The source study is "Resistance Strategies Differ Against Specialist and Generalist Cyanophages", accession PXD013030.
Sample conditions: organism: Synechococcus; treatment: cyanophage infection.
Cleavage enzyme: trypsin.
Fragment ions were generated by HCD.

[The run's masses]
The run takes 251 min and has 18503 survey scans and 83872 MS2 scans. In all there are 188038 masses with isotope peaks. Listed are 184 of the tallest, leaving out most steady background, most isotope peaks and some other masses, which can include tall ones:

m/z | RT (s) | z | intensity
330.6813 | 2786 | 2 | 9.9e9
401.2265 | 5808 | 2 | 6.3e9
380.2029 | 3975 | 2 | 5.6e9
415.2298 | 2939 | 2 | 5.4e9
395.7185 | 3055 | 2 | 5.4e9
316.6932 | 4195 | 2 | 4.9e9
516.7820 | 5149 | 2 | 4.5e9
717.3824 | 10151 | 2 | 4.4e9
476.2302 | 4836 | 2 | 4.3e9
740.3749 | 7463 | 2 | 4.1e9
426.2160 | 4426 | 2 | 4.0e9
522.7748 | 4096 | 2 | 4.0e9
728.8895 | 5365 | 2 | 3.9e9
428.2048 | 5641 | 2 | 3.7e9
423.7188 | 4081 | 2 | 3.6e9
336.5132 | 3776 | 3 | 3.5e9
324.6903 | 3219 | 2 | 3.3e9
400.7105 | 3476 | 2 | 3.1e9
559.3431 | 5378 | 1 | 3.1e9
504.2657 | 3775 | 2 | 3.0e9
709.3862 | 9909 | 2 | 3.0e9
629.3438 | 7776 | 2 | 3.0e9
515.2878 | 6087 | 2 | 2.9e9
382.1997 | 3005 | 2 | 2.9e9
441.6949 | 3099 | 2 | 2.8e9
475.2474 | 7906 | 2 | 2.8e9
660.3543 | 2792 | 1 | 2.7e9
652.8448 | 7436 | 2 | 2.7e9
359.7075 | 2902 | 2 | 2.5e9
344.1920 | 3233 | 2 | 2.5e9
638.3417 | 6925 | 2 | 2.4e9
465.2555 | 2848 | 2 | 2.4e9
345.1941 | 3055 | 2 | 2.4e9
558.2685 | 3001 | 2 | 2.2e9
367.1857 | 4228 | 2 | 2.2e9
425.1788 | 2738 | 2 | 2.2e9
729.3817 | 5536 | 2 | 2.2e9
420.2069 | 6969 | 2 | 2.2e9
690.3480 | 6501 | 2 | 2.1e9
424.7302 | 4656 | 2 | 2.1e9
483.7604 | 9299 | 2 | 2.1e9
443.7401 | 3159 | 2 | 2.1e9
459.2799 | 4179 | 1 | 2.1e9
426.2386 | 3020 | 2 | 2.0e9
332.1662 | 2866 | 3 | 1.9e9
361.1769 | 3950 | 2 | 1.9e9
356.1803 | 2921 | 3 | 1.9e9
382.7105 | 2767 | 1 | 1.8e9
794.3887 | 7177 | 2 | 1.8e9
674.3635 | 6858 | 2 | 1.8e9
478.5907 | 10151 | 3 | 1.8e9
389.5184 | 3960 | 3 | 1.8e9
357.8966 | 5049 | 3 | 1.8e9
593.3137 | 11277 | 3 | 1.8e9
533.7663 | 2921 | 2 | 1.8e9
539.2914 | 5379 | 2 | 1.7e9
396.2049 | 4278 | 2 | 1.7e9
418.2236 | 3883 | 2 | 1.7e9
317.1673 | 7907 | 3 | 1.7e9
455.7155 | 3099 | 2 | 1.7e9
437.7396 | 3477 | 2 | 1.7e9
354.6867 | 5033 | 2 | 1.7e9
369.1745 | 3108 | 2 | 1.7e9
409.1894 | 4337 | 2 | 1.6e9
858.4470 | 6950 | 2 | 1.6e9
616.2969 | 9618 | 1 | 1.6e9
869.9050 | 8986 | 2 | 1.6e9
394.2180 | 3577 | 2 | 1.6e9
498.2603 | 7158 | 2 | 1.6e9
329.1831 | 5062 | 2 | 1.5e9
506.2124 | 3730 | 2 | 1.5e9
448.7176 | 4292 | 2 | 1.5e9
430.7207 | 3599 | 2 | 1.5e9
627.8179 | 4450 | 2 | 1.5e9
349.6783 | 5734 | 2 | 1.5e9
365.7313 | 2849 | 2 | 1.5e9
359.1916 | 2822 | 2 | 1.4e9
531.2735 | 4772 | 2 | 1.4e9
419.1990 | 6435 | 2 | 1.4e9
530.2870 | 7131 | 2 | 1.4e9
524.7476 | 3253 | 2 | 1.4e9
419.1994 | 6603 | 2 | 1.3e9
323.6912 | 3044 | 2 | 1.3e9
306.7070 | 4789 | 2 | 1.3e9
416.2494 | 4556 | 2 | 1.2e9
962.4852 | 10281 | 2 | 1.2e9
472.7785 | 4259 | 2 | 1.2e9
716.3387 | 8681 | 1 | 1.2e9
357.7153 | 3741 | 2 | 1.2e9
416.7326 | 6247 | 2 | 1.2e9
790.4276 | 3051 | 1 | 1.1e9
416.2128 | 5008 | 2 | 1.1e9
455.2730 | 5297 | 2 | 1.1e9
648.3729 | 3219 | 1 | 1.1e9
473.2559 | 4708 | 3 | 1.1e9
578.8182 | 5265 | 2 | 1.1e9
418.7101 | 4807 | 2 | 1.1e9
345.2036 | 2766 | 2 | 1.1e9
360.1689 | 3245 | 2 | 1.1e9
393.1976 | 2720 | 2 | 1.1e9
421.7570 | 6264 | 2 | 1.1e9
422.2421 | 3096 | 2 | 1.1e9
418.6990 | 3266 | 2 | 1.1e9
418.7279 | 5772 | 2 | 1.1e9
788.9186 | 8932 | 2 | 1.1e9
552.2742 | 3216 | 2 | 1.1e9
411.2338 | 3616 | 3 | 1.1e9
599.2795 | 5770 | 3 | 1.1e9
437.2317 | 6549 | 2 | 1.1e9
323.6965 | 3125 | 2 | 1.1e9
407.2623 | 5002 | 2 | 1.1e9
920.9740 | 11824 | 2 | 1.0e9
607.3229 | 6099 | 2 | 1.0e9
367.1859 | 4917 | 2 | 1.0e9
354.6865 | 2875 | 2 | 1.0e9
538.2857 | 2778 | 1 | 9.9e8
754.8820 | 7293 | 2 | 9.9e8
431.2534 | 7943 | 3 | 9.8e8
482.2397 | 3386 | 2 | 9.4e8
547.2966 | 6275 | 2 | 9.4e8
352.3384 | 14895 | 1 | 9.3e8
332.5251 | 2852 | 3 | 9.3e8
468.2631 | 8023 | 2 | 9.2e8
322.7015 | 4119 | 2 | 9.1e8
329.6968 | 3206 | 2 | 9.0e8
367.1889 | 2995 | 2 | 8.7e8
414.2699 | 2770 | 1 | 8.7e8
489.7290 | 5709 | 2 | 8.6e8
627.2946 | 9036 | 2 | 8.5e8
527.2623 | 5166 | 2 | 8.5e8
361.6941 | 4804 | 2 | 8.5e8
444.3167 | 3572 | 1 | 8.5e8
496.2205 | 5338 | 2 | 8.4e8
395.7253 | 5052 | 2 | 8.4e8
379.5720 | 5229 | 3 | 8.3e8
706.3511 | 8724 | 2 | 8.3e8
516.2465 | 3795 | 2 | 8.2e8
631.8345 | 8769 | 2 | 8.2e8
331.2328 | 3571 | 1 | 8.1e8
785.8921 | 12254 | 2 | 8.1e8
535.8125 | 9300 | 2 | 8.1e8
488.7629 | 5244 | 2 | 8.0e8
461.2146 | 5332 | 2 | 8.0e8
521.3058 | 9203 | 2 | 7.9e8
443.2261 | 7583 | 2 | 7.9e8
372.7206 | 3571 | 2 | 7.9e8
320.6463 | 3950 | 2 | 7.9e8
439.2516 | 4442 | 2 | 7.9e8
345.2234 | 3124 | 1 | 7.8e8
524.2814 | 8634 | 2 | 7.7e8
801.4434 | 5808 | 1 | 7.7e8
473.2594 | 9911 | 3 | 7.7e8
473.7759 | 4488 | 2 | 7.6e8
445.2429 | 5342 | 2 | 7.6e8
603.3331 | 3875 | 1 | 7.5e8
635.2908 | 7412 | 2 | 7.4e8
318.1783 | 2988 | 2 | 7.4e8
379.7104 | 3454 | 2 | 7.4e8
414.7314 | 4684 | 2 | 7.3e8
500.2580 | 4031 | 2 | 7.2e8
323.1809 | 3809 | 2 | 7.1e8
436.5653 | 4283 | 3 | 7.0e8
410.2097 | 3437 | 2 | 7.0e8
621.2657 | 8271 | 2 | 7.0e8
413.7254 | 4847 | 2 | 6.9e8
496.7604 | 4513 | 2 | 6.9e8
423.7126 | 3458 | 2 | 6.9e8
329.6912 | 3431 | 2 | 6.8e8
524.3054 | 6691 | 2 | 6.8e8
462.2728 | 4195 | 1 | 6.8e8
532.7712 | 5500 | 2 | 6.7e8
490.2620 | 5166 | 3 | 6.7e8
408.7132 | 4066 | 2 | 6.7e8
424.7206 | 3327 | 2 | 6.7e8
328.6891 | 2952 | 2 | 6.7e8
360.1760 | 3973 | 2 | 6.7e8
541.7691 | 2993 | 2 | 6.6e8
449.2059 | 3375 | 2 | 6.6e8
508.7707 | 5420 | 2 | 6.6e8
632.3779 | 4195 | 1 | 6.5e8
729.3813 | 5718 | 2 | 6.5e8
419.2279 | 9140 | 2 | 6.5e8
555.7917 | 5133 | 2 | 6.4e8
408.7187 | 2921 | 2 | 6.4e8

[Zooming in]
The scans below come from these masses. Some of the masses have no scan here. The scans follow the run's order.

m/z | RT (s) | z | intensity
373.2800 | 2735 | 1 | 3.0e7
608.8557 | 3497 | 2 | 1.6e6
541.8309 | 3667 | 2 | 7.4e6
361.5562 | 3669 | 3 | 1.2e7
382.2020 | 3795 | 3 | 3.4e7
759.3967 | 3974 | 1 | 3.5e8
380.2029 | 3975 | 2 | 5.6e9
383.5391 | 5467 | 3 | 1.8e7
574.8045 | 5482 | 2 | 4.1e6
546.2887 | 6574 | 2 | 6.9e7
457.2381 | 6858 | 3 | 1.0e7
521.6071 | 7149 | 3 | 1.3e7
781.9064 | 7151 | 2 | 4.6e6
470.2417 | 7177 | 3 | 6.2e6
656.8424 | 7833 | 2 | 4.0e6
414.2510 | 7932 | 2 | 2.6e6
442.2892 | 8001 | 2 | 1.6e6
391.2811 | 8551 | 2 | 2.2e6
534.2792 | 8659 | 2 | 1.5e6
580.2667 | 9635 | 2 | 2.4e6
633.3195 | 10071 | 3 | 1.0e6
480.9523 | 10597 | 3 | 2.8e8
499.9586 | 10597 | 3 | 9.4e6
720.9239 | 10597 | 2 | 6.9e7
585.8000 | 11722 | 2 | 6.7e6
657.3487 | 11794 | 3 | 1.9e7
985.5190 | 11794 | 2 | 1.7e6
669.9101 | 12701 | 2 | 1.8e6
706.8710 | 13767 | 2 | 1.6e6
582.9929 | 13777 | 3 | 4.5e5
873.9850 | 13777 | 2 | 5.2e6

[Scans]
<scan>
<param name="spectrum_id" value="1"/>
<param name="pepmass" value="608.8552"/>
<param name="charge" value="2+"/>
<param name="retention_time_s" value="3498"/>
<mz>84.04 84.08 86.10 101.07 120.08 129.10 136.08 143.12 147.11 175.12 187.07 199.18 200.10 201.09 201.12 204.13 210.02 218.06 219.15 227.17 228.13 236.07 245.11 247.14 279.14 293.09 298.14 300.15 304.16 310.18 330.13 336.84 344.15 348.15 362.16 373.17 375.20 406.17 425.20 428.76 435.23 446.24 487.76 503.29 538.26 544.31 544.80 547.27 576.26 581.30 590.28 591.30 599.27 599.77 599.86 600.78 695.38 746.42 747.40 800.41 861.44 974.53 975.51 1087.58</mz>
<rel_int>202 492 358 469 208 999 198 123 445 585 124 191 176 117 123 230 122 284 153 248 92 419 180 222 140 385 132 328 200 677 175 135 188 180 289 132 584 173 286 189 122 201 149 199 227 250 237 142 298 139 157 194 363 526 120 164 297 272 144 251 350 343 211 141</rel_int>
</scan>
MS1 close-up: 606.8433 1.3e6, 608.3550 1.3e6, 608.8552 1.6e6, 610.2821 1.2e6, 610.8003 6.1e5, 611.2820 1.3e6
Peak annotations: [(175.12, "y1"), (503.29, "y4"), (746.42, "y6"), (861.44, "y7"), (974.53, "y8"), (487.76, "y8^2+"), (544.31, "y9^2+"), (84.04, "imm(Q-17)"), (84.08, "imm(K-17)"), (86.10, "imm(L/I)"), (101.07, "imm(Q)")]
Candidate sequences:
1. KLIDKDTQVR picked at isotope +1 (confidence 99%)

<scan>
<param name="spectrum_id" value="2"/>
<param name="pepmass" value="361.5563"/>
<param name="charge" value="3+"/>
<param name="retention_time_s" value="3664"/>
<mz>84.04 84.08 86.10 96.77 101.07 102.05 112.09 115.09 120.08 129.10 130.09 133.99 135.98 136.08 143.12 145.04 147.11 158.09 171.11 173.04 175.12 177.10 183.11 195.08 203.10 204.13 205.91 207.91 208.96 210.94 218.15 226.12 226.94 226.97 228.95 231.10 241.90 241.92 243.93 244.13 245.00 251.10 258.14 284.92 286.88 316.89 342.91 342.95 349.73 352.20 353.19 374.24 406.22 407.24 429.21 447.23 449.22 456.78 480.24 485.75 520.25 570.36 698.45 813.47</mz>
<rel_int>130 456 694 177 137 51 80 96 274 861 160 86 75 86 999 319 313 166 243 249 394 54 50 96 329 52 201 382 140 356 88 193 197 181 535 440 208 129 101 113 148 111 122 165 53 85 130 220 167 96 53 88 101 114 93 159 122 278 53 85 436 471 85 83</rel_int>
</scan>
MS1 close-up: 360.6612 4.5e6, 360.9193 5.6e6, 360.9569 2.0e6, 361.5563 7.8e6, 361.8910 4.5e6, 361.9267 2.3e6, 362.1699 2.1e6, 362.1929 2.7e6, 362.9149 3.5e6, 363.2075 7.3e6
Peak annotations: [(147.11, "y1"), (374.24, "y3"), (570.36, "y5"), (698.45, "y6"), (349.73, "y6^2+"), (813.47, "y7"), (407.24, "y7^2+"), (456.78, "y8^2+"), (171.11, "b2"), (129.10, "y1-18"), (130.09, "y1-17"), (258.14, "y2-17"), (143.12, "a2"), (84.04, "imm(Q-17)"), (84.08, "imm(K-17)"), (101.07, "imm(Q)")]
Candidate sequences:
1. AVVDKPVVQK (confidence 99%)

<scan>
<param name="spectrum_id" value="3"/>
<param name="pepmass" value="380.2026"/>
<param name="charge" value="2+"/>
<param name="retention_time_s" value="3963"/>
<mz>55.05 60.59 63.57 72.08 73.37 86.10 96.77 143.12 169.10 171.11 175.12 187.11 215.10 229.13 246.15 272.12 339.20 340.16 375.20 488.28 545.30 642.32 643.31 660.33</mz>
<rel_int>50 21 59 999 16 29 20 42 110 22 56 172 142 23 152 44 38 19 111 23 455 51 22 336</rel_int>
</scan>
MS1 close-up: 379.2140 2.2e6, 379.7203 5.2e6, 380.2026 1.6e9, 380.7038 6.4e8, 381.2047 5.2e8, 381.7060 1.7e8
Peak annotations: [(175.12, "y1"), (246.15, "y2"), (375.20, "y3"), (488.28, "y4"), (545.30, "y5"), (660.33, "y6"), (215.10, "b2"), (272.12, "b3"), (229.13, "y2-17"), (642.32, "y6-18"), (187.11, "a2"), (143.12, "int(GL-28)"), (171.11, "int(GL)"), (72.08, "imm(V)"), (86.10, "imm(L/I)")]
Candidate sequences:
1. VDGLEAR (confidence 99%)

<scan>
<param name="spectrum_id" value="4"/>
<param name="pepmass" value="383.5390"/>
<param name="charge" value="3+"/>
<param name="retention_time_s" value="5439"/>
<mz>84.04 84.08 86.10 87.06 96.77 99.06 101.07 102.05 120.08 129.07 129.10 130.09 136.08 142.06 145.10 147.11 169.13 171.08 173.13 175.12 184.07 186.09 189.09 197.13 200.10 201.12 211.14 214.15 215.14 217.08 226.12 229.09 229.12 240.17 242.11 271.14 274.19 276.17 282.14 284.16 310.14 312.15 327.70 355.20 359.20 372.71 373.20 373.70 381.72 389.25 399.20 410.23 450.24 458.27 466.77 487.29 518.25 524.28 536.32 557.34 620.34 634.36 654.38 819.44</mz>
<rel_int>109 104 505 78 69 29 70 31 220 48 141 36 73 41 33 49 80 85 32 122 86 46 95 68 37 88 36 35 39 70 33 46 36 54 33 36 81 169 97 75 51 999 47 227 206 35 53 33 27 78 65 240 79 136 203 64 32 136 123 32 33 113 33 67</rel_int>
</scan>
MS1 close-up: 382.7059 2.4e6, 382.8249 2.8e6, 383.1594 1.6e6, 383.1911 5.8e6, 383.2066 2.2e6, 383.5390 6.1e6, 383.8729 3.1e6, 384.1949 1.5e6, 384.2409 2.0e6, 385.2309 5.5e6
Peak annotations: [(175.12, "y1"), (359.20, "y3"), (487.29, "y4"), (634.36, "y5"), (381.72, "y6^2+"), (819.44, "y7"), (410.23, "y7^2+"), (466.77, "y8^2+"), (524.28, "y9^2+"), (217.08, "b2"), (372.71, "y6-18^2+"), (373.20, "y6-17^2+"), (312.15, "b3-18"), (189.09, "a2"), (186.09, "int(GQ)"), (201.12, "int(DI-28)"), (229.12, "int(DI)"), (84.04, "imm(Q-17)"), (84.08, "imm(K-17)"), (86.10, "imm(L/I)"), (101.07, "imm(Q)"), (120.08, "imm(F)")]
Candidate sequences:
1. TDIGQFKPSR (confidence 99%)

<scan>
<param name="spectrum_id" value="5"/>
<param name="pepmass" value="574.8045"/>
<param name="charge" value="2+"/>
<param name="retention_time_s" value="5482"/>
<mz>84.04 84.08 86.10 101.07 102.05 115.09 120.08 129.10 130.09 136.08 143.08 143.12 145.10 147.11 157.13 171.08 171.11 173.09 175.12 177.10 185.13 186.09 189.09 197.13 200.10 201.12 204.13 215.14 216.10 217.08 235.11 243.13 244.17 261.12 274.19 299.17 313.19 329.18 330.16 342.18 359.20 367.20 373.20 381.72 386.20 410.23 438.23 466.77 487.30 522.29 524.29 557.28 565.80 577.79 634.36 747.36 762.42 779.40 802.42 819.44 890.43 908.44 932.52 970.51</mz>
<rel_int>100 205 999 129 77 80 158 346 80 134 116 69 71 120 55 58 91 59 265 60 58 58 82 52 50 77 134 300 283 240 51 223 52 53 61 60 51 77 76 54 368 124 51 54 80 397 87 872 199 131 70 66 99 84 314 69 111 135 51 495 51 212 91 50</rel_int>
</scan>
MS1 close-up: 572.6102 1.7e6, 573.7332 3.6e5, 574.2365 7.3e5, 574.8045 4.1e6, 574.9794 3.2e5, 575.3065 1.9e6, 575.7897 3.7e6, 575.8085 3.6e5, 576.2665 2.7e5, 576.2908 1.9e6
The same neutral mass as scan 4, at another charge. The peaks in common include scan 4's y1, y3, y4, y5, y6^2+, y7, y7^2+ and y8^2+.
Peak annotations: [(175.12, "y1"), (359.20, "y3"), (487.30, "y4"), (634.36, "y5"), (762.42, "y6"), (381.72, "y6^2+"), (819.44, "y7"), (410.23, "y7^2+"), (932.52, "y8"), (466.77, "y8^2+"), (217.08, "b2"), (330.16, "b3"), (342.18, "y3-17"), (373.20, "y6-17^2+"), (802.42, "y7-17"), (189.09, "a2"), (565.80, "precursor-18^2+"), (143.12, "int(IG-28)"), (171.11, "int(IG)"), (186.09, "int(GQ)"), (299.17, "int(IGQ)"), (313.19, "int(KPS)"), (84.04, "imm(Q-17)"), (84.08, "imm(K-17)"), (86.10, "imm(L/I)"), (101.07, "imm(Q)"), (120.08, "imm(F)")]
Candidate sequences:
1. TDIGQFKPSR (confidence 99%)

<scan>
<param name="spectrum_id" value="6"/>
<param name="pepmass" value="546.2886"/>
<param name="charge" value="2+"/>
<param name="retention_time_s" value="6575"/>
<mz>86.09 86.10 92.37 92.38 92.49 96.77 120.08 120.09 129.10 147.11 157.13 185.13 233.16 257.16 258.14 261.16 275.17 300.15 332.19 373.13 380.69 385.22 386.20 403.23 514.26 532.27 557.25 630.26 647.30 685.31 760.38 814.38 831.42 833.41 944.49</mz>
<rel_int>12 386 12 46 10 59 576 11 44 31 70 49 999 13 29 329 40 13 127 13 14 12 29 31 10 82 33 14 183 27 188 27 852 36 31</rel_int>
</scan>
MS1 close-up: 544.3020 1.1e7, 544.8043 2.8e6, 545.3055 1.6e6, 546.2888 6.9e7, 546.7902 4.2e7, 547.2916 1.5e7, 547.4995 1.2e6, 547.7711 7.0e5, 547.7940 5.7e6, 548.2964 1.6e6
Peak annotations: [(147.11, "y1"), (275.17, "y2"), (403.23, "y3"), (532.27, "y4"), (647.30, "y5"), (760.38, "y6"), (380.69, "y6^2+"), (831.42, "y7"), (944.49, "y8"), (261.16, "b2"), (332.19, "b3"), (129.10, "y1-18"), (257.16, "y2-18"), (258.14, "y2-17"), (385.22, "y3-18"), (386.20, "y3-17"), (514.26, "y4-18"), (630.26, "y5-17"), (814.38, "y7-17"), (233.16, "a2"), (157.13, "int(IA-28)"), (185.13, "int(IA)"), (300.15, "int(ALD)"), (373.13, "int(DEQ)"), (86.10, "imm(L/I)"), (120.08, "imm(F)")]
Candidate sequences:
1. FIALDEQQK (confidence 99%)

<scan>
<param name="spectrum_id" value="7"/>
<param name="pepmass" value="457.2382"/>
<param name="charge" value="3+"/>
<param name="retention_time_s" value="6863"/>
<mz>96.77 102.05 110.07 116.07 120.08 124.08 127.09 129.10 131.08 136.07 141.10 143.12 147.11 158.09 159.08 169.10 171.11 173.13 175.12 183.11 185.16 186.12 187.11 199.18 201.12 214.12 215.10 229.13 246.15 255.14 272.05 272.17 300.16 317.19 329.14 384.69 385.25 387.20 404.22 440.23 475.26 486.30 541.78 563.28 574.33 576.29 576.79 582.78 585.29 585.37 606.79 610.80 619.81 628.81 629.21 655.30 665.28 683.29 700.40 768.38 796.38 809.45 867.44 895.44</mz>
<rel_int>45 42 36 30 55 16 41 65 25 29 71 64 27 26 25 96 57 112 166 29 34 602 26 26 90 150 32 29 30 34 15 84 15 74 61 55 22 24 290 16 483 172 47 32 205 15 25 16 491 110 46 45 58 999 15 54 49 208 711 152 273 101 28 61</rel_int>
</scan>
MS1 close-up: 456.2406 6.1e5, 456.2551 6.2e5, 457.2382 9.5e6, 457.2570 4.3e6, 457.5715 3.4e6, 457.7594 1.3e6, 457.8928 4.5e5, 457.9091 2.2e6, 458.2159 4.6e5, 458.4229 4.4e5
Peak annotations: [(175.12, "y1"), (246.15, "y2"), (317.19, "y3"), (655.30, "b6"), (768.38, "b7"), (158.09, "y1-17"), (229.13, "y2-17"), (300.16, "y3-17"), (585.29, "y6-17"), (129.10, "a1")]
Candidate sequences:
1. [Carbamidomethyl]-VQPGDTLGDIAAR (confidence 40%)

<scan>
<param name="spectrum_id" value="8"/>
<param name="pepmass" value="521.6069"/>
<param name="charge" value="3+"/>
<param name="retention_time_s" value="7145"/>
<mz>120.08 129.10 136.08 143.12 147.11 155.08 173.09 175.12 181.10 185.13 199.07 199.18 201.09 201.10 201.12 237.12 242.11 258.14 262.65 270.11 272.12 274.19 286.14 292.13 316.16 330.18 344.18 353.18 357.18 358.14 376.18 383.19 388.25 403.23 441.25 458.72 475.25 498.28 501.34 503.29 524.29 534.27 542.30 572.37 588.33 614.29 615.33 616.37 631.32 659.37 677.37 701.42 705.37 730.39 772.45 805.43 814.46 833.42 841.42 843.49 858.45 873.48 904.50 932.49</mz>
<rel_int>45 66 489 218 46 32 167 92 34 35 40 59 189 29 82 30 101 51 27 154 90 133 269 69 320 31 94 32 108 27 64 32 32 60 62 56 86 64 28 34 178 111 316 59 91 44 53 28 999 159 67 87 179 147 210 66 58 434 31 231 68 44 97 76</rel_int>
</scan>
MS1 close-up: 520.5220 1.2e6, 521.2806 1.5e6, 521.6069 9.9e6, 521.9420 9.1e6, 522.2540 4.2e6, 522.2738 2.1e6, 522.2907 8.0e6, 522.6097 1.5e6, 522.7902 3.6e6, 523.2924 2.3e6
Peak annotations: [(175.12, "y1"), (274.19, "y2"), (403.23, "y3"), (534.27, "y4"), (631.32, "y5"), (316.16, "y5^2+"), (730.39, "y6"), (858.45, "y7"), (441.25, "b5"), (542.30, "b6"), (705.37, "b7"), (353.18, "b7^2+"), (833.42, "b8"), (932.49, "b9"), (614.29, "y5-17"), (841.42, "y7-17"), (524.29, "b6-18"), (262.65, "b6-18^2+"), (344.18, "b7-18^2+"), (677.37, "a7"), (805.43, "a8"), (904.50, "a9"), (155.08, "int(AT-18)"), (173.09, "int(AT)"), (292.13, "int(YQ)"), (358.14, "int(PME)"), (136.08, "imm(Y)")]
Candidate sequences:
1. RVGGATYQVPMEVR (confidence 99%)
Likely interfering peptide: AEAAEAIAGLK/2 at m/z 522.29, with y1 147.11, b2 201.09, b3 272.12, y4 388.25, y5 501.34, y6 572.37, y7 701.42, y8 772.45, y9 843.49

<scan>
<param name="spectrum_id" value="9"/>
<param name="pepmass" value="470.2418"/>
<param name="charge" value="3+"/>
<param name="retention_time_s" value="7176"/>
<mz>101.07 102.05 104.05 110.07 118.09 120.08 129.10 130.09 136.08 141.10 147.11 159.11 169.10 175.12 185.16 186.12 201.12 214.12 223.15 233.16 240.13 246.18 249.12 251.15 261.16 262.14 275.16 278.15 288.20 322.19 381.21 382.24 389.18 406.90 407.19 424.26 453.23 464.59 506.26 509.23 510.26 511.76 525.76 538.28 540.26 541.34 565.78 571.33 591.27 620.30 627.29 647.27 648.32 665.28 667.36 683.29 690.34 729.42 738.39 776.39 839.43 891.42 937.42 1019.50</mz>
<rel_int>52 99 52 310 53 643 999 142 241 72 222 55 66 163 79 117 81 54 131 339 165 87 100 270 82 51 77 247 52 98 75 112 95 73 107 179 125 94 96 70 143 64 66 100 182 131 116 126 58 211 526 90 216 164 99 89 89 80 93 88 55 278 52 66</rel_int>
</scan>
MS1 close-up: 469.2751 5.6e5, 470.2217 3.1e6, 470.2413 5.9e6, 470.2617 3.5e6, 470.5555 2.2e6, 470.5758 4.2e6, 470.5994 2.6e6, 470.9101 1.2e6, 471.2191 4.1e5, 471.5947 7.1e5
Peak annotations: [(147.11, "y1"), (278.15, "y2"), (506.26, "y4"), (620.30, "y5"), (776.39, "y7"), (891.42, "y8"), (510.26, "y9^2+"), (648.32, "y11^2+"), (261.16, "b2"), (690.34, "b6"), (129.10, "y1-18"), (130.09, "y1-17"), (389.18, "y3-18"), (565.78, "y10-18^2+"), (233.16, "a2"), (102.05, "imm(E)"), (104.05, "imm(M)"), (120.08, "imm(F)")]
Candidate sequences:
1. LFEKN[Deamidated]GVNVEMK (confidence 99%)

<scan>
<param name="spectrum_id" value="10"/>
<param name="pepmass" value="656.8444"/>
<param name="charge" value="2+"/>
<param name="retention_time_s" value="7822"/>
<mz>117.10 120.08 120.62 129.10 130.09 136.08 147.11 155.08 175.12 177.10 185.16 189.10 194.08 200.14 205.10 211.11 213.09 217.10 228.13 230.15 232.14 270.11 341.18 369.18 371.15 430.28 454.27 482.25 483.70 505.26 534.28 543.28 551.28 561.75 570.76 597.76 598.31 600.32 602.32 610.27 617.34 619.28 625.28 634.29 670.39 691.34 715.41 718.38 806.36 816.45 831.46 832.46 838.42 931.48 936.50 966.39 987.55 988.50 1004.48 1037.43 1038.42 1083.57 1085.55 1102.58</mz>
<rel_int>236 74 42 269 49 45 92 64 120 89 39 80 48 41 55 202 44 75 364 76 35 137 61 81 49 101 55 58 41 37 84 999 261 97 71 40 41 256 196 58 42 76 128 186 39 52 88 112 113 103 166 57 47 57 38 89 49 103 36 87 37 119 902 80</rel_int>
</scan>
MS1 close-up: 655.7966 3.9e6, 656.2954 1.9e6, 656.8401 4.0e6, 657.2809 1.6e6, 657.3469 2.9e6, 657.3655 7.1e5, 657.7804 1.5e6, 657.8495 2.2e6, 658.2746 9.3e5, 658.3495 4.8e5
Peak annotations: [(175.12, "y1"), (430.28, "y4"), (602.32, "y6"), (715.41, "y7"), (816.45, "y8"), (931.48, "y9"), (988.50, "y10"), (1085.55, "y11"), (543.28, "y11^2+"), (228.13, "b2"), (534.28, "y11-18^2+"), (598.31, "y12-18^2+"), (211.11, "b2-17"), (200.14, "a2"), (155.08, "int(PG)"), (270.11, "int(PGD)"), (371.15, "int(PGDT)")]
Candidate sequences:
1. VQPGDTLGDIAAR (confidence 99%)

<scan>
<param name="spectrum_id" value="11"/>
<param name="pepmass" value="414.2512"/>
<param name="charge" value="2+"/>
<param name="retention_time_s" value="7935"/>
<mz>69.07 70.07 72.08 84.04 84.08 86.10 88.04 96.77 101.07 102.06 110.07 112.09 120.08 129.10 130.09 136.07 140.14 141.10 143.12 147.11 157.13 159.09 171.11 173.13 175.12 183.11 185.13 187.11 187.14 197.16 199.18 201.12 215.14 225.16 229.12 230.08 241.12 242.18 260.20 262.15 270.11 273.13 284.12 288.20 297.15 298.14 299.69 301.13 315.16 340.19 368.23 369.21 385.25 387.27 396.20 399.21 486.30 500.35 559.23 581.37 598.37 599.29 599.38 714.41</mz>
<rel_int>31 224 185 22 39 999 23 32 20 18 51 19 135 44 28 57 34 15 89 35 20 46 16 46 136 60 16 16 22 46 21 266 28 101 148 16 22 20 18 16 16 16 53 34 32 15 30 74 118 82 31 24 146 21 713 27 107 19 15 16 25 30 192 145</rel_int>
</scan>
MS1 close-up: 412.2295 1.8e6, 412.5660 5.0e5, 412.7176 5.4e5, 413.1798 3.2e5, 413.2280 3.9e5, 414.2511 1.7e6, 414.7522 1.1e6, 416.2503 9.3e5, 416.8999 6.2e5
Peak annotations: [(175.12, "y1"), (288.20, "y2"), (385.25, "y3"), (486.30, "y4"), (599.38, "y5"), (714.41, "y6"), (229.12, "b2"), (368.23, "y3-17"), (581.37, "y5-18"), (201.12, "a2"), (187.14, "int(LT-28)"), (215.14, "int(LT)"), (70.07, "imm(P)"), (86.10, "imm(L/I)"), (88.04, "imm(D)"), (112.09, "imm(R-17)")]
Candidate sequences:
1. IDLTPLR (confidence 99%)

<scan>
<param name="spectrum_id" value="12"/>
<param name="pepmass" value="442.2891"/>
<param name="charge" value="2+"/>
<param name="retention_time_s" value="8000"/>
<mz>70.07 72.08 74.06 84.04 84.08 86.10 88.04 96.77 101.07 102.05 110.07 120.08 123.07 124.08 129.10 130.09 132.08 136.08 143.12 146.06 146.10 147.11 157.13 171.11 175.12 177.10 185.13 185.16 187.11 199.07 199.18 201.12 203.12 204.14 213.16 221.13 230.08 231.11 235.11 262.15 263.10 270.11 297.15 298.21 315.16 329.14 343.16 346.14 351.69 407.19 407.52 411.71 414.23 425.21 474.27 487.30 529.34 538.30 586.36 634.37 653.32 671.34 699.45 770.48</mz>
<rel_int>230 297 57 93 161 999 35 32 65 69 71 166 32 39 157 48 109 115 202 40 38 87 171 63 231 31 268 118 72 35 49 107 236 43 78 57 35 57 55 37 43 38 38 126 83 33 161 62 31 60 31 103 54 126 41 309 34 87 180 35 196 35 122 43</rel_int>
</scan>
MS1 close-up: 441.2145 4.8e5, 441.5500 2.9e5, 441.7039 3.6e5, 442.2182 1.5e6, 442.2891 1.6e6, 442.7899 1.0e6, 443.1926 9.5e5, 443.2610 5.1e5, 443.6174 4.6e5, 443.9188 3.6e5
Peak annotations: [(175.12, "y1"), (487.30, "y5"), (586.36, "y6"), (699.45, "y7"), (770.48, "y8"), (185.13, "b2"), (298.21, "b3"), (157.13, "a2"), (72.08, "imm(V)"), (86.10, "imm(L/I)")]
Candidate sequences:
1. LALVGGVVR (confidence 98%)

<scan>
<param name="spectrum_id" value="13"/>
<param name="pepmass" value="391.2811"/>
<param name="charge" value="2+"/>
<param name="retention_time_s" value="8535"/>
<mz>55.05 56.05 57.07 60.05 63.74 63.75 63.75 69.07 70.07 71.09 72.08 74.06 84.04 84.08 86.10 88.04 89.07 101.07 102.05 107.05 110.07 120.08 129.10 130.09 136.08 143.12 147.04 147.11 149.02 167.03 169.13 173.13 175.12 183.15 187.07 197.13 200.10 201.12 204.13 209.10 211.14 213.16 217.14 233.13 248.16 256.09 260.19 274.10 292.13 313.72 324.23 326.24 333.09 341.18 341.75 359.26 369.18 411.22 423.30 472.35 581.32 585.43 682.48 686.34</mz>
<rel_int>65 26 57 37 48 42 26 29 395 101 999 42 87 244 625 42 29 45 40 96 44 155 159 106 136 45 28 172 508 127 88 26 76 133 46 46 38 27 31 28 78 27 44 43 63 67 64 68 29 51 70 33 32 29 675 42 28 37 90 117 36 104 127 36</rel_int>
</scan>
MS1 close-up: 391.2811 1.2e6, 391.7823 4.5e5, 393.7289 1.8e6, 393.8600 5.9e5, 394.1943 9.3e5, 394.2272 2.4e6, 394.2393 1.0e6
Peak annotations: [(147.11, "y1"), (260.19, "y2"), (359.26, "y3"), (472.35, "y4"), (585.43, "y5"), (682.48, "y6"), (341.75, "y6^2+"), (197.13, "b2"), (423.30, "b4"), (129.10, "y1-18"), (130.09, "y1-17"), (169.13, "a2"), (183.15, "int(PI-28)"), (211.14, "int(PI)"), (213.16, "int(LV)"), (324.23, "int(PIL)"), (326.24, "int(ILV)"), (70.07, "imm(P)"), (72.08, "imm(V)"), (84.08, "imm(K-17)"), (86.10, "imm(L/I)")]
Candidate sequences:
1. VPILVIK (confidence 99%)

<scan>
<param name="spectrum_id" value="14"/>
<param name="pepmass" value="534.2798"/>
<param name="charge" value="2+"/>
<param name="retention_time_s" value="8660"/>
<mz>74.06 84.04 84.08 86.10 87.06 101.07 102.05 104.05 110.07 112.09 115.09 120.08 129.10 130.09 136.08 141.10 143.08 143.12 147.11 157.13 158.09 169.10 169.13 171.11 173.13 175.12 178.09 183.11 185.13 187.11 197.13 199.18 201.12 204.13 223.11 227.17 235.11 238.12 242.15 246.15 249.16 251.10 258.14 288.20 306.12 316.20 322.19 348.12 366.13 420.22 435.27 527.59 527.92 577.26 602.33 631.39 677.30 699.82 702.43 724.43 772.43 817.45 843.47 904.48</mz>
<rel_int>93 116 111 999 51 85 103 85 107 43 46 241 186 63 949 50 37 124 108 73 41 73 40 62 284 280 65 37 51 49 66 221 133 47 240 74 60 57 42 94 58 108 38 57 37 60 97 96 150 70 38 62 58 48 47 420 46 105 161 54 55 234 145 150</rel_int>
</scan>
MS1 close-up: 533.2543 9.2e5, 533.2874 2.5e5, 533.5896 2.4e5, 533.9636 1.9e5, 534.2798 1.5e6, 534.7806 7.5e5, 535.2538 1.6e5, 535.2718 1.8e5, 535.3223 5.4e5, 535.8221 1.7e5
Peak annotations: [(175.12, "y1"), (322.19, "y2"), (435.27, "y3"), (631.39, "y5"), (316.20, "y5^2+"), (702.43, "y6"), (817.45, "y7"), (904.48, "y8"), (251.10, "b2"), (366.13, "b3"), (158.09, "y1-17"), (348.12, "b3-18"), (223.11, "a2"), (141.10, "int(AP-28)"), (169.10, "int(AP)"), (169.13, "int(PV-28)"), (197.13, "int(PV)"), (86.10, "imm(L/I)"), (112.09, "imm(R-17)"), (120.08, "imm(F)"), (136.08, "imm(Y)")]
Candidate sequences:
1. YSDAPVLFR (confidence 99%)

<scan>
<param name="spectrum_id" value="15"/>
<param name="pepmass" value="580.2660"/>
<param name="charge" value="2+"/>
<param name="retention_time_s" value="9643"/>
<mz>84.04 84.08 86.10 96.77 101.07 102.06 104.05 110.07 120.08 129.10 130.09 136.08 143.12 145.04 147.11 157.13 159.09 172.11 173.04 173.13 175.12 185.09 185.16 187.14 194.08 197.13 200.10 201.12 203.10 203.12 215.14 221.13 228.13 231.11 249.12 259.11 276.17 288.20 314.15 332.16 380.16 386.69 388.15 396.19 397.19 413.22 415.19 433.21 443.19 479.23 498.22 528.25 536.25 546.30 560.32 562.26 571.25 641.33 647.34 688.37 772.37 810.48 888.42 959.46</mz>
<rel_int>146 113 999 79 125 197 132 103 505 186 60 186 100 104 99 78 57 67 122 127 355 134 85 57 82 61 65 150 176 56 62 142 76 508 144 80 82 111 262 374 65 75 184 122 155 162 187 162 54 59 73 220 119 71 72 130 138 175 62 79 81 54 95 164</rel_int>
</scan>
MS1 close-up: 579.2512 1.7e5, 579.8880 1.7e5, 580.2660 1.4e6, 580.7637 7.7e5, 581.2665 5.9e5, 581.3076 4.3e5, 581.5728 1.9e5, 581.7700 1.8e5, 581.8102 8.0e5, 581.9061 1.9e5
Peak annotations: [(175.12, "y1"), (276.17, "y2"), (413.22, "y3"), (528.25, "y4"), (641.33, "y5"), (772.37, "y6"), (386.69, "y6^2+"), (259.11, "b2"), (388.15, "b3"), (84.04, "a1"), (231.11, "a2"), (571.25, "precursor-18^2+"), (86.10, "imm(L/I)"), (101.07, "imm(Q)"), (102.06, "imm(E)"), (104.05, "imm(M)"), (110.07, "imm(H)"), (120.08, "imm(F)")]
Candidate sequences:
1. [Gln->pyro-Glu]-QFEMLDHTR (confidence 90%)

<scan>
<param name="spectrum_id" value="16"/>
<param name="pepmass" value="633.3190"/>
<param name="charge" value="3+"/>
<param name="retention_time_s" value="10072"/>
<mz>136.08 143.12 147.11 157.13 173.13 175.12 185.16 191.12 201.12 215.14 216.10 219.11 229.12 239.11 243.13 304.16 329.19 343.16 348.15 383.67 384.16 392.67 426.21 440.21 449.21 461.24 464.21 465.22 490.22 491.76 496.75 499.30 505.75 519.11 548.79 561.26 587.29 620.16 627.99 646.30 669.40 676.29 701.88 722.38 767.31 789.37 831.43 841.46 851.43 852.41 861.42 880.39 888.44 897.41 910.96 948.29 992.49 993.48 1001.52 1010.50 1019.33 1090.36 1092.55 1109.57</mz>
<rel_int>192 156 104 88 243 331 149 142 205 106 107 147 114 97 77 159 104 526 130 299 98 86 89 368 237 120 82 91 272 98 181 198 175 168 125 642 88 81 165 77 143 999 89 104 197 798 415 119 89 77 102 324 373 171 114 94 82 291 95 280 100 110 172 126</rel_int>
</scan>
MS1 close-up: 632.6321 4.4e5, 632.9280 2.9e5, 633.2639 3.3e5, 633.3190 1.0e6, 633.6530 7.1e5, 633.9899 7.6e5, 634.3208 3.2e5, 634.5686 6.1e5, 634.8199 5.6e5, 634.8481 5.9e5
Peak annotations: [(175.12, "y1"), (304.16, "y2"), (490.22, "y4"), (561.26, "y5"), (676.29, "y6"), (789.37, "y7"), (888.44, "y8"), (1001.52, "y9"), (392.67, "b7^2+"), (897.41, "b8"), (449.21, "b8^2+"), (1010.50, "b9"), (505.75, "b9^2+"), (1109.57, "b10"), (239.11, "b2-18"), (767.31, "b7-17"), (383.67, "b7-18^2+"), (880.39, "b8-17"), (440.21, "b8-18^2+"), (992.49, "b9-18"), (993.48, "b9-17"), (496.75, "b9-18^2+"), (1092.55, "b10-17"), (201.12, "int(DL-28)"), (229.12, "int(DL)")]
Candidate sequences:
1. QQGFHADLLVIDAGEER (confidence 99%)

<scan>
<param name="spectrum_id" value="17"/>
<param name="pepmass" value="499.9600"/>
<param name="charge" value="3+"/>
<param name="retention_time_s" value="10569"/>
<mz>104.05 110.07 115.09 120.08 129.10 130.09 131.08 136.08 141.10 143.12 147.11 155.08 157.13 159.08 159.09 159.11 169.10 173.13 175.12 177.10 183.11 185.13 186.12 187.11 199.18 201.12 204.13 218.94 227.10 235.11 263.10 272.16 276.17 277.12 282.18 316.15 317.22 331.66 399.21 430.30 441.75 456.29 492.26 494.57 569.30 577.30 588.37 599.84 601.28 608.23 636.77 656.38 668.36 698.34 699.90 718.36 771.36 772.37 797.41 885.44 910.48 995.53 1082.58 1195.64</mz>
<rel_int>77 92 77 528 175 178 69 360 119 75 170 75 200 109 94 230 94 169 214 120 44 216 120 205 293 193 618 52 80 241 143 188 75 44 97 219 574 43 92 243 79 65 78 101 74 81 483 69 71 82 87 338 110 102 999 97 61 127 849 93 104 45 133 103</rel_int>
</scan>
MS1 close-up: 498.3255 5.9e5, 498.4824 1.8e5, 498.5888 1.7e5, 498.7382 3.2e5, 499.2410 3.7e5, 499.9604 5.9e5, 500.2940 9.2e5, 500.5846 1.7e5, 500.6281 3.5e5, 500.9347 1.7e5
Peak annotations: nothing assigned
Candidate sequences: unknown

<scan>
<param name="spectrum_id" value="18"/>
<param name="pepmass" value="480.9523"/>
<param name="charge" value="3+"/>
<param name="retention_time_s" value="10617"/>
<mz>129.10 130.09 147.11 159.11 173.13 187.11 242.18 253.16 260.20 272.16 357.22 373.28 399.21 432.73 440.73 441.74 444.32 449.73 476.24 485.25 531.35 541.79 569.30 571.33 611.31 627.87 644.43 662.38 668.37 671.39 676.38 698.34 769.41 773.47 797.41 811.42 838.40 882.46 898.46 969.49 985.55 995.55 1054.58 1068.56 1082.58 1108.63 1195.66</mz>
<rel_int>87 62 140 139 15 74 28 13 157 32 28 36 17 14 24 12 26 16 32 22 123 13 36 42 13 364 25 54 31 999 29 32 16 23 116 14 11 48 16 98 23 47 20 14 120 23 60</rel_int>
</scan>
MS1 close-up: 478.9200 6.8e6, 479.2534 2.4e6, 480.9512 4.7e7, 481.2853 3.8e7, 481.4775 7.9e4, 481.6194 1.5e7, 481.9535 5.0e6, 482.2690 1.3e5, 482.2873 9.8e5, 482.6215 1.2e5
Peak annotations: [(147.11, "y1"), (260.20, "y2"), (373.28, "y3"), (444.32, "y4"), (531.35, "y5"), (644.43, "y6"), (773.47, "y7"), (985.55, "y9"), (571.33, "y10^2+"), (627.87, "y11^2+"), (671.39, "y12^2+"), (187.11, "b2"), (668.37, "b6"), (797.41, "b7"), (399.21, "b7^2+"), (1068.56, "b10"), (129.10, "y1-18"), (130.09, "y1-17"), (242.18, "y2-18"), (662.38, "y12-18^2+"), (159.11, "a2"), (272.16, "int(ISA)"), (357.22, "int(SIR)")]
Candidate sequences:
1. VSIRPDEISAILK (confidence 99%)

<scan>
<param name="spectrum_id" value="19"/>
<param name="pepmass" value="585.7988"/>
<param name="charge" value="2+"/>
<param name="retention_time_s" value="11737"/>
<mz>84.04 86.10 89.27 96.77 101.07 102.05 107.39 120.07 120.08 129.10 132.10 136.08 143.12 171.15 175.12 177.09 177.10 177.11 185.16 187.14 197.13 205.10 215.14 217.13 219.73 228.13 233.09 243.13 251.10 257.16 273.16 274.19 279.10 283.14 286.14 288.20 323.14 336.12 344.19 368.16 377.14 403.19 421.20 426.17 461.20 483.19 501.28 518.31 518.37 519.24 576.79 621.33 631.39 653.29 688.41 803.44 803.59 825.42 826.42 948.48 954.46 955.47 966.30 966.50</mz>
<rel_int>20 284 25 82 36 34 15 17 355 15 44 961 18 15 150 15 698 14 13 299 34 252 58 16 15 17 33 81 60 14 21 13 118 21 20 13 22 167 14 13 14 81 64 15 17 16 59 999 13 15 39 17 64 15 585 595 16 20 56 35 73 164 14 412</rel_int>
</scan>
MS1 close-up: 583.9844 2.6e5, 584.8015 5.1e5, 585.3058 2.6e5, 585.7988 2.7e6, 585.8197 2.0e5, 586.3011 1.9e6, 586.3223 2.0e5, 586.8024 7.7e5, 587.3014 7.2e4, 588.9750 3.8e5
Peak annotations: [(175.12, "y1"), (274.19, "y2"), (518.31, "y4"), (631.39, "y5"), (688.41, "y6"), (803.44, "y7"), (966.50, "y8"), (205.10, "b2"), (368.16, "b3"), (483.19, "b4"), (653.29, "b6"), (257.16, "y2-17"), (501.28, "y4-17"), (177.10, "a2"), (576.79, "precursor-18^2+"), (251.10, "int(YD-28)"), (279.10, "int(YD)"), (286.14, "int(DGL)"), (336.12, "int(YDG)"), (426.17, "int(FYD)"), (86.10, "imm(L/I)"), (120.08, "imm(F)"), (136.08, "imm(Y)")]
Candidate sequences:
1. GFYDGLPFVR (confidence 99%)

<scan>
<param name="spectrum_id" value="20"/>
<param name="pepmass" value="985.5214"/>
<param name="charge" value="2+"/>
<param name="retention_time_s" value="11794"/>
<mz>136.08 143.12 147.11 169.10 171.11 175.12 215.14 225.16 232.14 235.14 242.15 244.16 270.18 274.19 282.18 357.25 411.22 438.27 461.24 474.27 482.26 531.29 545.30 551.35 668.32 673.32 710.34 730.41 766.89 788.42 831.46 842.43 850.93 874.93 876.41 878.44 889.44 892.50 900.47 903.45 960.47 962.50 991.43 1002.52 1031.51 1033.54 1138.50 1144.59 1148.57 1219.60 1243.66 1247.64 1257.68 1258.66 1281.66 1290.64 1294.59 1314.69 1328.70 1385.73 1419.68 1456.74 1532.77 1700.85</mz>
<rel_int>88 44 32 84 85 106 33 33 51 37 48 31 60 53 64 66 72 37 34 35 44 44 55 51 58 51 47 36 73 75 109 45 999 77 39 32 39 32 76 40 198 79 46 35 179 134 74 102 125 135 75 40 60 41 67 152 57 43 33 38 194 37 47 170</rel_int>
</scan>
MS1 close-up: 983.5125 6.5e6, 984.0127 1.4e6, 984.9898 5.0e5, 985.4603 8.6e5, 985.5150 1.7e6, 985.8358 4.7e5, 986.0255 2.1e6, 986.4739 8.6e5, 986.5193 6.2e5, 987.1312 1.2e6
Peak annotations: [(175.12, "y1"), (274.19, "y2"), (474.27, "y4"), (545.30, "y5"), (730.41, "y6"), (831.46, "y7"), (962.50, "y8"), (1033.54, "y9"), (1148.57, "y10"), (1219.60, "y11"), (1290.64, "y12"), (1419.68, "y13"), (710.34, "y13^2+"), (1532.77, "y14"), (766.89, "y14^2+"), (1700.85, "y16"), (850.93, "y16^2+"), (900.47, "y17^2+"), (171.11, "b2"), (270.18, "b3"), (438.27, "b5"), (551.35, "b6"), (842.43, "y16-17^2+"), (143.12, "a2"), (169.10, "int(PA)"), (282.18, "int(PAI)"), (411.22, "int(PAIE)"), (482.26, "int(PAIEA)")]
Candidate sequences:
1. GLVPAIEAADAMTK[Carbamidomethyl]AAEVR (confidence 85%)

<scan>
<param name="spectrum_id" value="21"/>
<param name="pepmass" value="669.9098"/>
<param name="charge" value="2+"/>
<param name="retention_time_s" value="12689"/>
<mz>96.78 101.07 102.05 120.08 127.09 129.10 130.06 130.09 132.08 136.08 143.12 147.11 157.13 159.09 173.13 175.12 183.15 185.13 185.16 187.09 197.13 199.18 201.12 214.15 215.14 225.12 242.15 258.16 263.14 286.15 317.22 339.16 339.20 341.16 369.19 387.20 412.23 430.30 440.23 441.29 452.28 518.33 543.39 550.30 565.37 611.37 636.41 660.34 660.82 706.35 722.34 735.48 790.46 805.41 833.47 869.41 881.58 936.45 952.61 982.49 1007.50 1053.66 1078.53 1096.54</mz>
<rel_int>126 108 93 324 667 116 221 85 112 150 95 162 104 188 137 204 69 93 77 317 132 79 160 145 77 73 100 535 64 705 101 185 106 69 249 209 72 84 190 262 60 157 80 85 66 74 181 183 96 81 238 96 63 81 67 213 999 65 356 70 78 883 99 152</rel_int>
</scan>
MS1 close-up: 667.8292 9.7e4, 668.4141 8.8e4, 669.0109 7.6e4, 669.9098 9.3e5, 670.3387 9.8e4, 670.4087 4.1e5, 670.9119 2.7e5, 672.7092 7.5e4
Peak annotations: [(147.11, "y1"), (317.22, "y3"), (430.30, "y4"), (543.39, "y5"), (881.58, "y8"), (441.29, "y8^2+"), (952.61, "y9"), (1053.66, "y10"), (286.15, "b2"), (387.20, "b3"), (129.10, "y1-18"), (130.09, "y1-17"), (518.33, "y10-18^2+"), (611.37, "y11-18^2+"), (369.19, "b3-18"), (440.23, "b4-18"), (258.16, "a2"), (157.13, "int(LA-28)"), (185.13, "int(LA)"), (214.15, "int(IQ-28)"), (242.15, "int(IQ)"), (339.20, "int(PIQ)"), (452.28, "int(PIQL)"), (565.37, "int(PIQLL)"), (636.41, "int(PIQLLA)"), (101.07, "imm(Q)"), (159.09, "imm(W)")]
Candidate sequences:
1. VWTAPIQLLAVK (confidence 99%)

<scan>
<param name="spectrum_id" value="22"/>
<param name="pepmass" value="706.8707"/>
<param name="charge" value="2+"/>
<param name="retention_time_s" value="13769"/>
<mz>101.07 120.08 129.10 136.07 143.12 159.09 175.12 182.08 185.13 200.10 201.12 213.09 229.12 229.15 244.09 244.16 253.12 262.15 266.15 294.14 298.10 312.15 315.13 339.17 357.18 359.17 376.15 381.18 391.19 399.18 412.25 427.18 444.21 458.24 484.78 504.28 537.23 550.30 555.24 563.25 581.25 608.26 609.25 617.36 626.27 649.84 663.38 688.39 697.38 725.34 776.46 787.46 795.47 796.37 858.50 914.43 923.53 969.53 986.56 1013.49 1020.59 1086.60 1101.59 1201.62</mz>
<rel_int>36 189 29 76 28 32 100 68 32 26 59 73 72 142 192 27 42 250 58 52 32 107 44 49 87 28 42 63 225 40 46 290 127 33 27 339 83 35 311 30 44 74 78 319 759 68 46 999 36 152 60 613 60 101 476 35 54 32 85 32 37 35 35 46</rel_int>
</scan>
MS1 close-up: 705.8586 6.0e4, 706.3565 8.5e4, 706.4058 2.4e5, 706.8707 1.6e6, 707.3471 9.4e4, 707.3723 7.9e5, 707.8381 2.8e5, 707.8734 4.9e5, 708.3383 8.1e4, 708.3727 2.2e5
Peak annotations: [(175.12, "y1"), (262.15, "y2"), (391.19, "y3"), (504.28, "y4"), (617.36, "y5"), (688.39, "y6"), (787.46, "y7"), (858.50, "y8"), (986.56, "y9"), (1101.59, "y10"), (312.15, "b3"), (427.18, "b4"), (555.24, "b5"), (626.27, "b6"), (725.34, "b7"), (969.53, "y9-17"), (484.78, "y9-18^2+"), (294.14, "b3-18"), (537.23, "b5-18"), (608.26, "b6-18"), (609.25, "b6-17"), (399.18, "a4"), (185.13, "int(AL)"), (200.10, "int(QA)"), (201.12, "int(SL)"), (229.12, "int(LD)"), (244.09, "int(DQ)"), (315.13, "int(DQA)"), (357.18, "int(LDQ)"), (444.21, "int(SLDQ)"), (101.07, "imm(Q)")]
Candidate sequences:
1. [Gln->pyro-Glu]-QSLDQAVALLESR (confidence 99%)

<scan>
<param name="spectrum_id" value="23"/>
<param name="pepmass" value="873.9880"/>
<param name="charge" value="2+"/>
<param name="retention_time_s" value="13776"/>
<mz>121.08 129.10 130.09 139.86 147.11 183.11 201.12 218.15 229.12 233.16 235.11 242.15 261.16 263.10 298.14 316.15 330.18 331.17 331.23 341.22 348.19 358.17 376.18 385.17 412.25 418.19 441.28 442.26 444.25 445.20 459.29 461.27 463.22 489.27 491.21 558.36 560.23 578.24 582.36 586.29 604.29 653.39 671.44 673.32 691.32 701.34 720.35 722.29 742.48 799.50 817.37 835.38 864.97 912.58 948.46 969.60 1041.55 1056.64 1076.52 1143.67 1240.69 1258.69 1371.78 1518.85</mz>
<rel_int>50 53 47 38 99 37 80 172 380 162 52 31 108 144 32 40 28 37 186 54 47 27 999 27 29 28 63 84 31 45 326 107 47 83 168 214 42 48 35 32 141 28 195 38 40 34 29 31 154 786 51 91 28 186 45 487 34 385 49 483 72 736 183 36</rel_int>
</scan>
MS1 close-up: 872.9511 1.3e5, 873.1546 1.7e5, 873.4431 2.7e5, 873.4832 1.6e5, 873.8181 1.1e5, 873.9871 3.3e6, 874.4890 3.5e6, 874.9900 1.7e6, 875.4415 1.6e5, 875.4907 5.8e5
Peak annotations: [(147.11, "y1"), (218.15, "y2"), (331.23, "y3"), (459.29, "y4"), (558.36, "y5"), (671.44, "y6"), (742.48, "y7"), (799.50, "y8"), (912.58, "y9"), (969.60, "y10"), (1056.64, "y11"), (1143.67, "y12"), (1258.69, "y13"), (1371.78, "y14"), (1518.85, "y15"), (229.12, "b2"), (376.18, "b3"), (489.27, "b4"), (604.29, "b5"), (691.32, "b6"), (835.38, "b8"), (948.46, "b9"), (1076.52, "b11"), (129.10, "y1-18"), (130.09, "y1-17"), (441.28, "y4-18"), (442.26, "y4-17"), (1240.69, "y13-18"), (358.17, "b3-18"), (586.29, "b5-18"), (673.32, "b6-18"), (817.37, "b8-18"), (201.12, "a2"), (348.19, "a3"), (461.27, "a4"), (864.97, "precursor-18^2+"), (233.16, "int(FL-28)"), (235.11, "int(DF-28)"), (242.15, "int(QL)"), (261.16, "int(FL)"), (263.10, "int(DF)"), (298.14, "int(LDS-18)"), (316.15, "int(LDS)"), (341.22, "int(LVQ)"), (412.25, "int(ALVQ)"), (463.22, "int(FLDS)"), (491.21, "int(DFLD)")]
Candidate sequences:
1. IDFLDSSGLGALVQLAK (confidence 99%)

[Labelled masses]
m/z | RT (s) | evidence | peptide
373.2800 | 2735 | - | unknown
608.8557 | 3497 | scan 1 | KLIDKDTQVR picked at isotope +1
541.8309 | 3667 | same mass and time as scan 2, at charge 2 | AVVDKPVVQK
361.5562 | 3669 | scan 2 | AVVDKPVVQK
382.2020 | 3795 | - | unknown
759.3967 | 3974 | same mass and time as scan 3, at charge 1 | VDGLEAR
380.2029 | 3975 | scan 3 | VDGLEAR
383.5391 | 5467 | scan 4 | TDIGQFKPSR
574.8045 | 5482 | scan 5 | TDIGQFKPSR
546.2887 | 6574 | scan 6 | FIALDEQQK
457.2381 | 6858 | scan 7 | [Carbamidomethyl]-VQPGDTLGDIAAR (only a guess)
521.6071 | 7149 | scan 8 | RVGGATYQVPMEVR
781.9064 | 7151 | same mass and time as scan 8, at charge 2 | RVGGATYQVPMEVR
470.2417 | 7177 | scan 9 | LFEKN[Deamidated]GVNVEMK
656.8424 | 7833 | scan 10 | VQPGDTLGDIAAR
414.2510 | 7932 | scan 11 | IDLTPLR
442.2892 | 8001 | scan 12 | LALVGGVVR
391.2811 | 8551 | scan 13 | VPILVIK
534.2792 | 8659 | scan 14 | YSDAPVLFR
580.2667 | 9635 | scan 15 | [Gln->pyro-Glu]-QFEMLDHTR
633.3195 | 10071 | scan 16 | QQGFHADLLVIDAGEER
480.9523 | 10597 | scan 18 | VSIRPDEISAILK
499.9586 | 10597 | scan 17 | unknown
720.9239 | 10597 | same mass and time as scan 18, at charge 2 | VSIRPDEISAILK
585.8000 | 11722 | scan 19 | GFYDGLPFVR
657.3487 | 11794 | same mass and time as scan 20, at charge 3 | GLVPAIEAADAMTK[Carbamidomethyl]AAEVR
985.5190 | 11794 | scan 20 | GLVPAIEAADAMTK[Carbamidomethyl]AAEVR
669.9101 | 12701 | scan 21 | VWTAPIQLLAVK
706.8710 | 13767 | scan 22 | [Gln->pyro-Glu]-QSLDQAVALLESR
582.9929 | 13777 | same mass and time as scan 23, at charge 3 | IDFLDSSGLGALVQLAK
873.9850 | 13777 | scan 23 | IDFLDSSGLGALVQLAK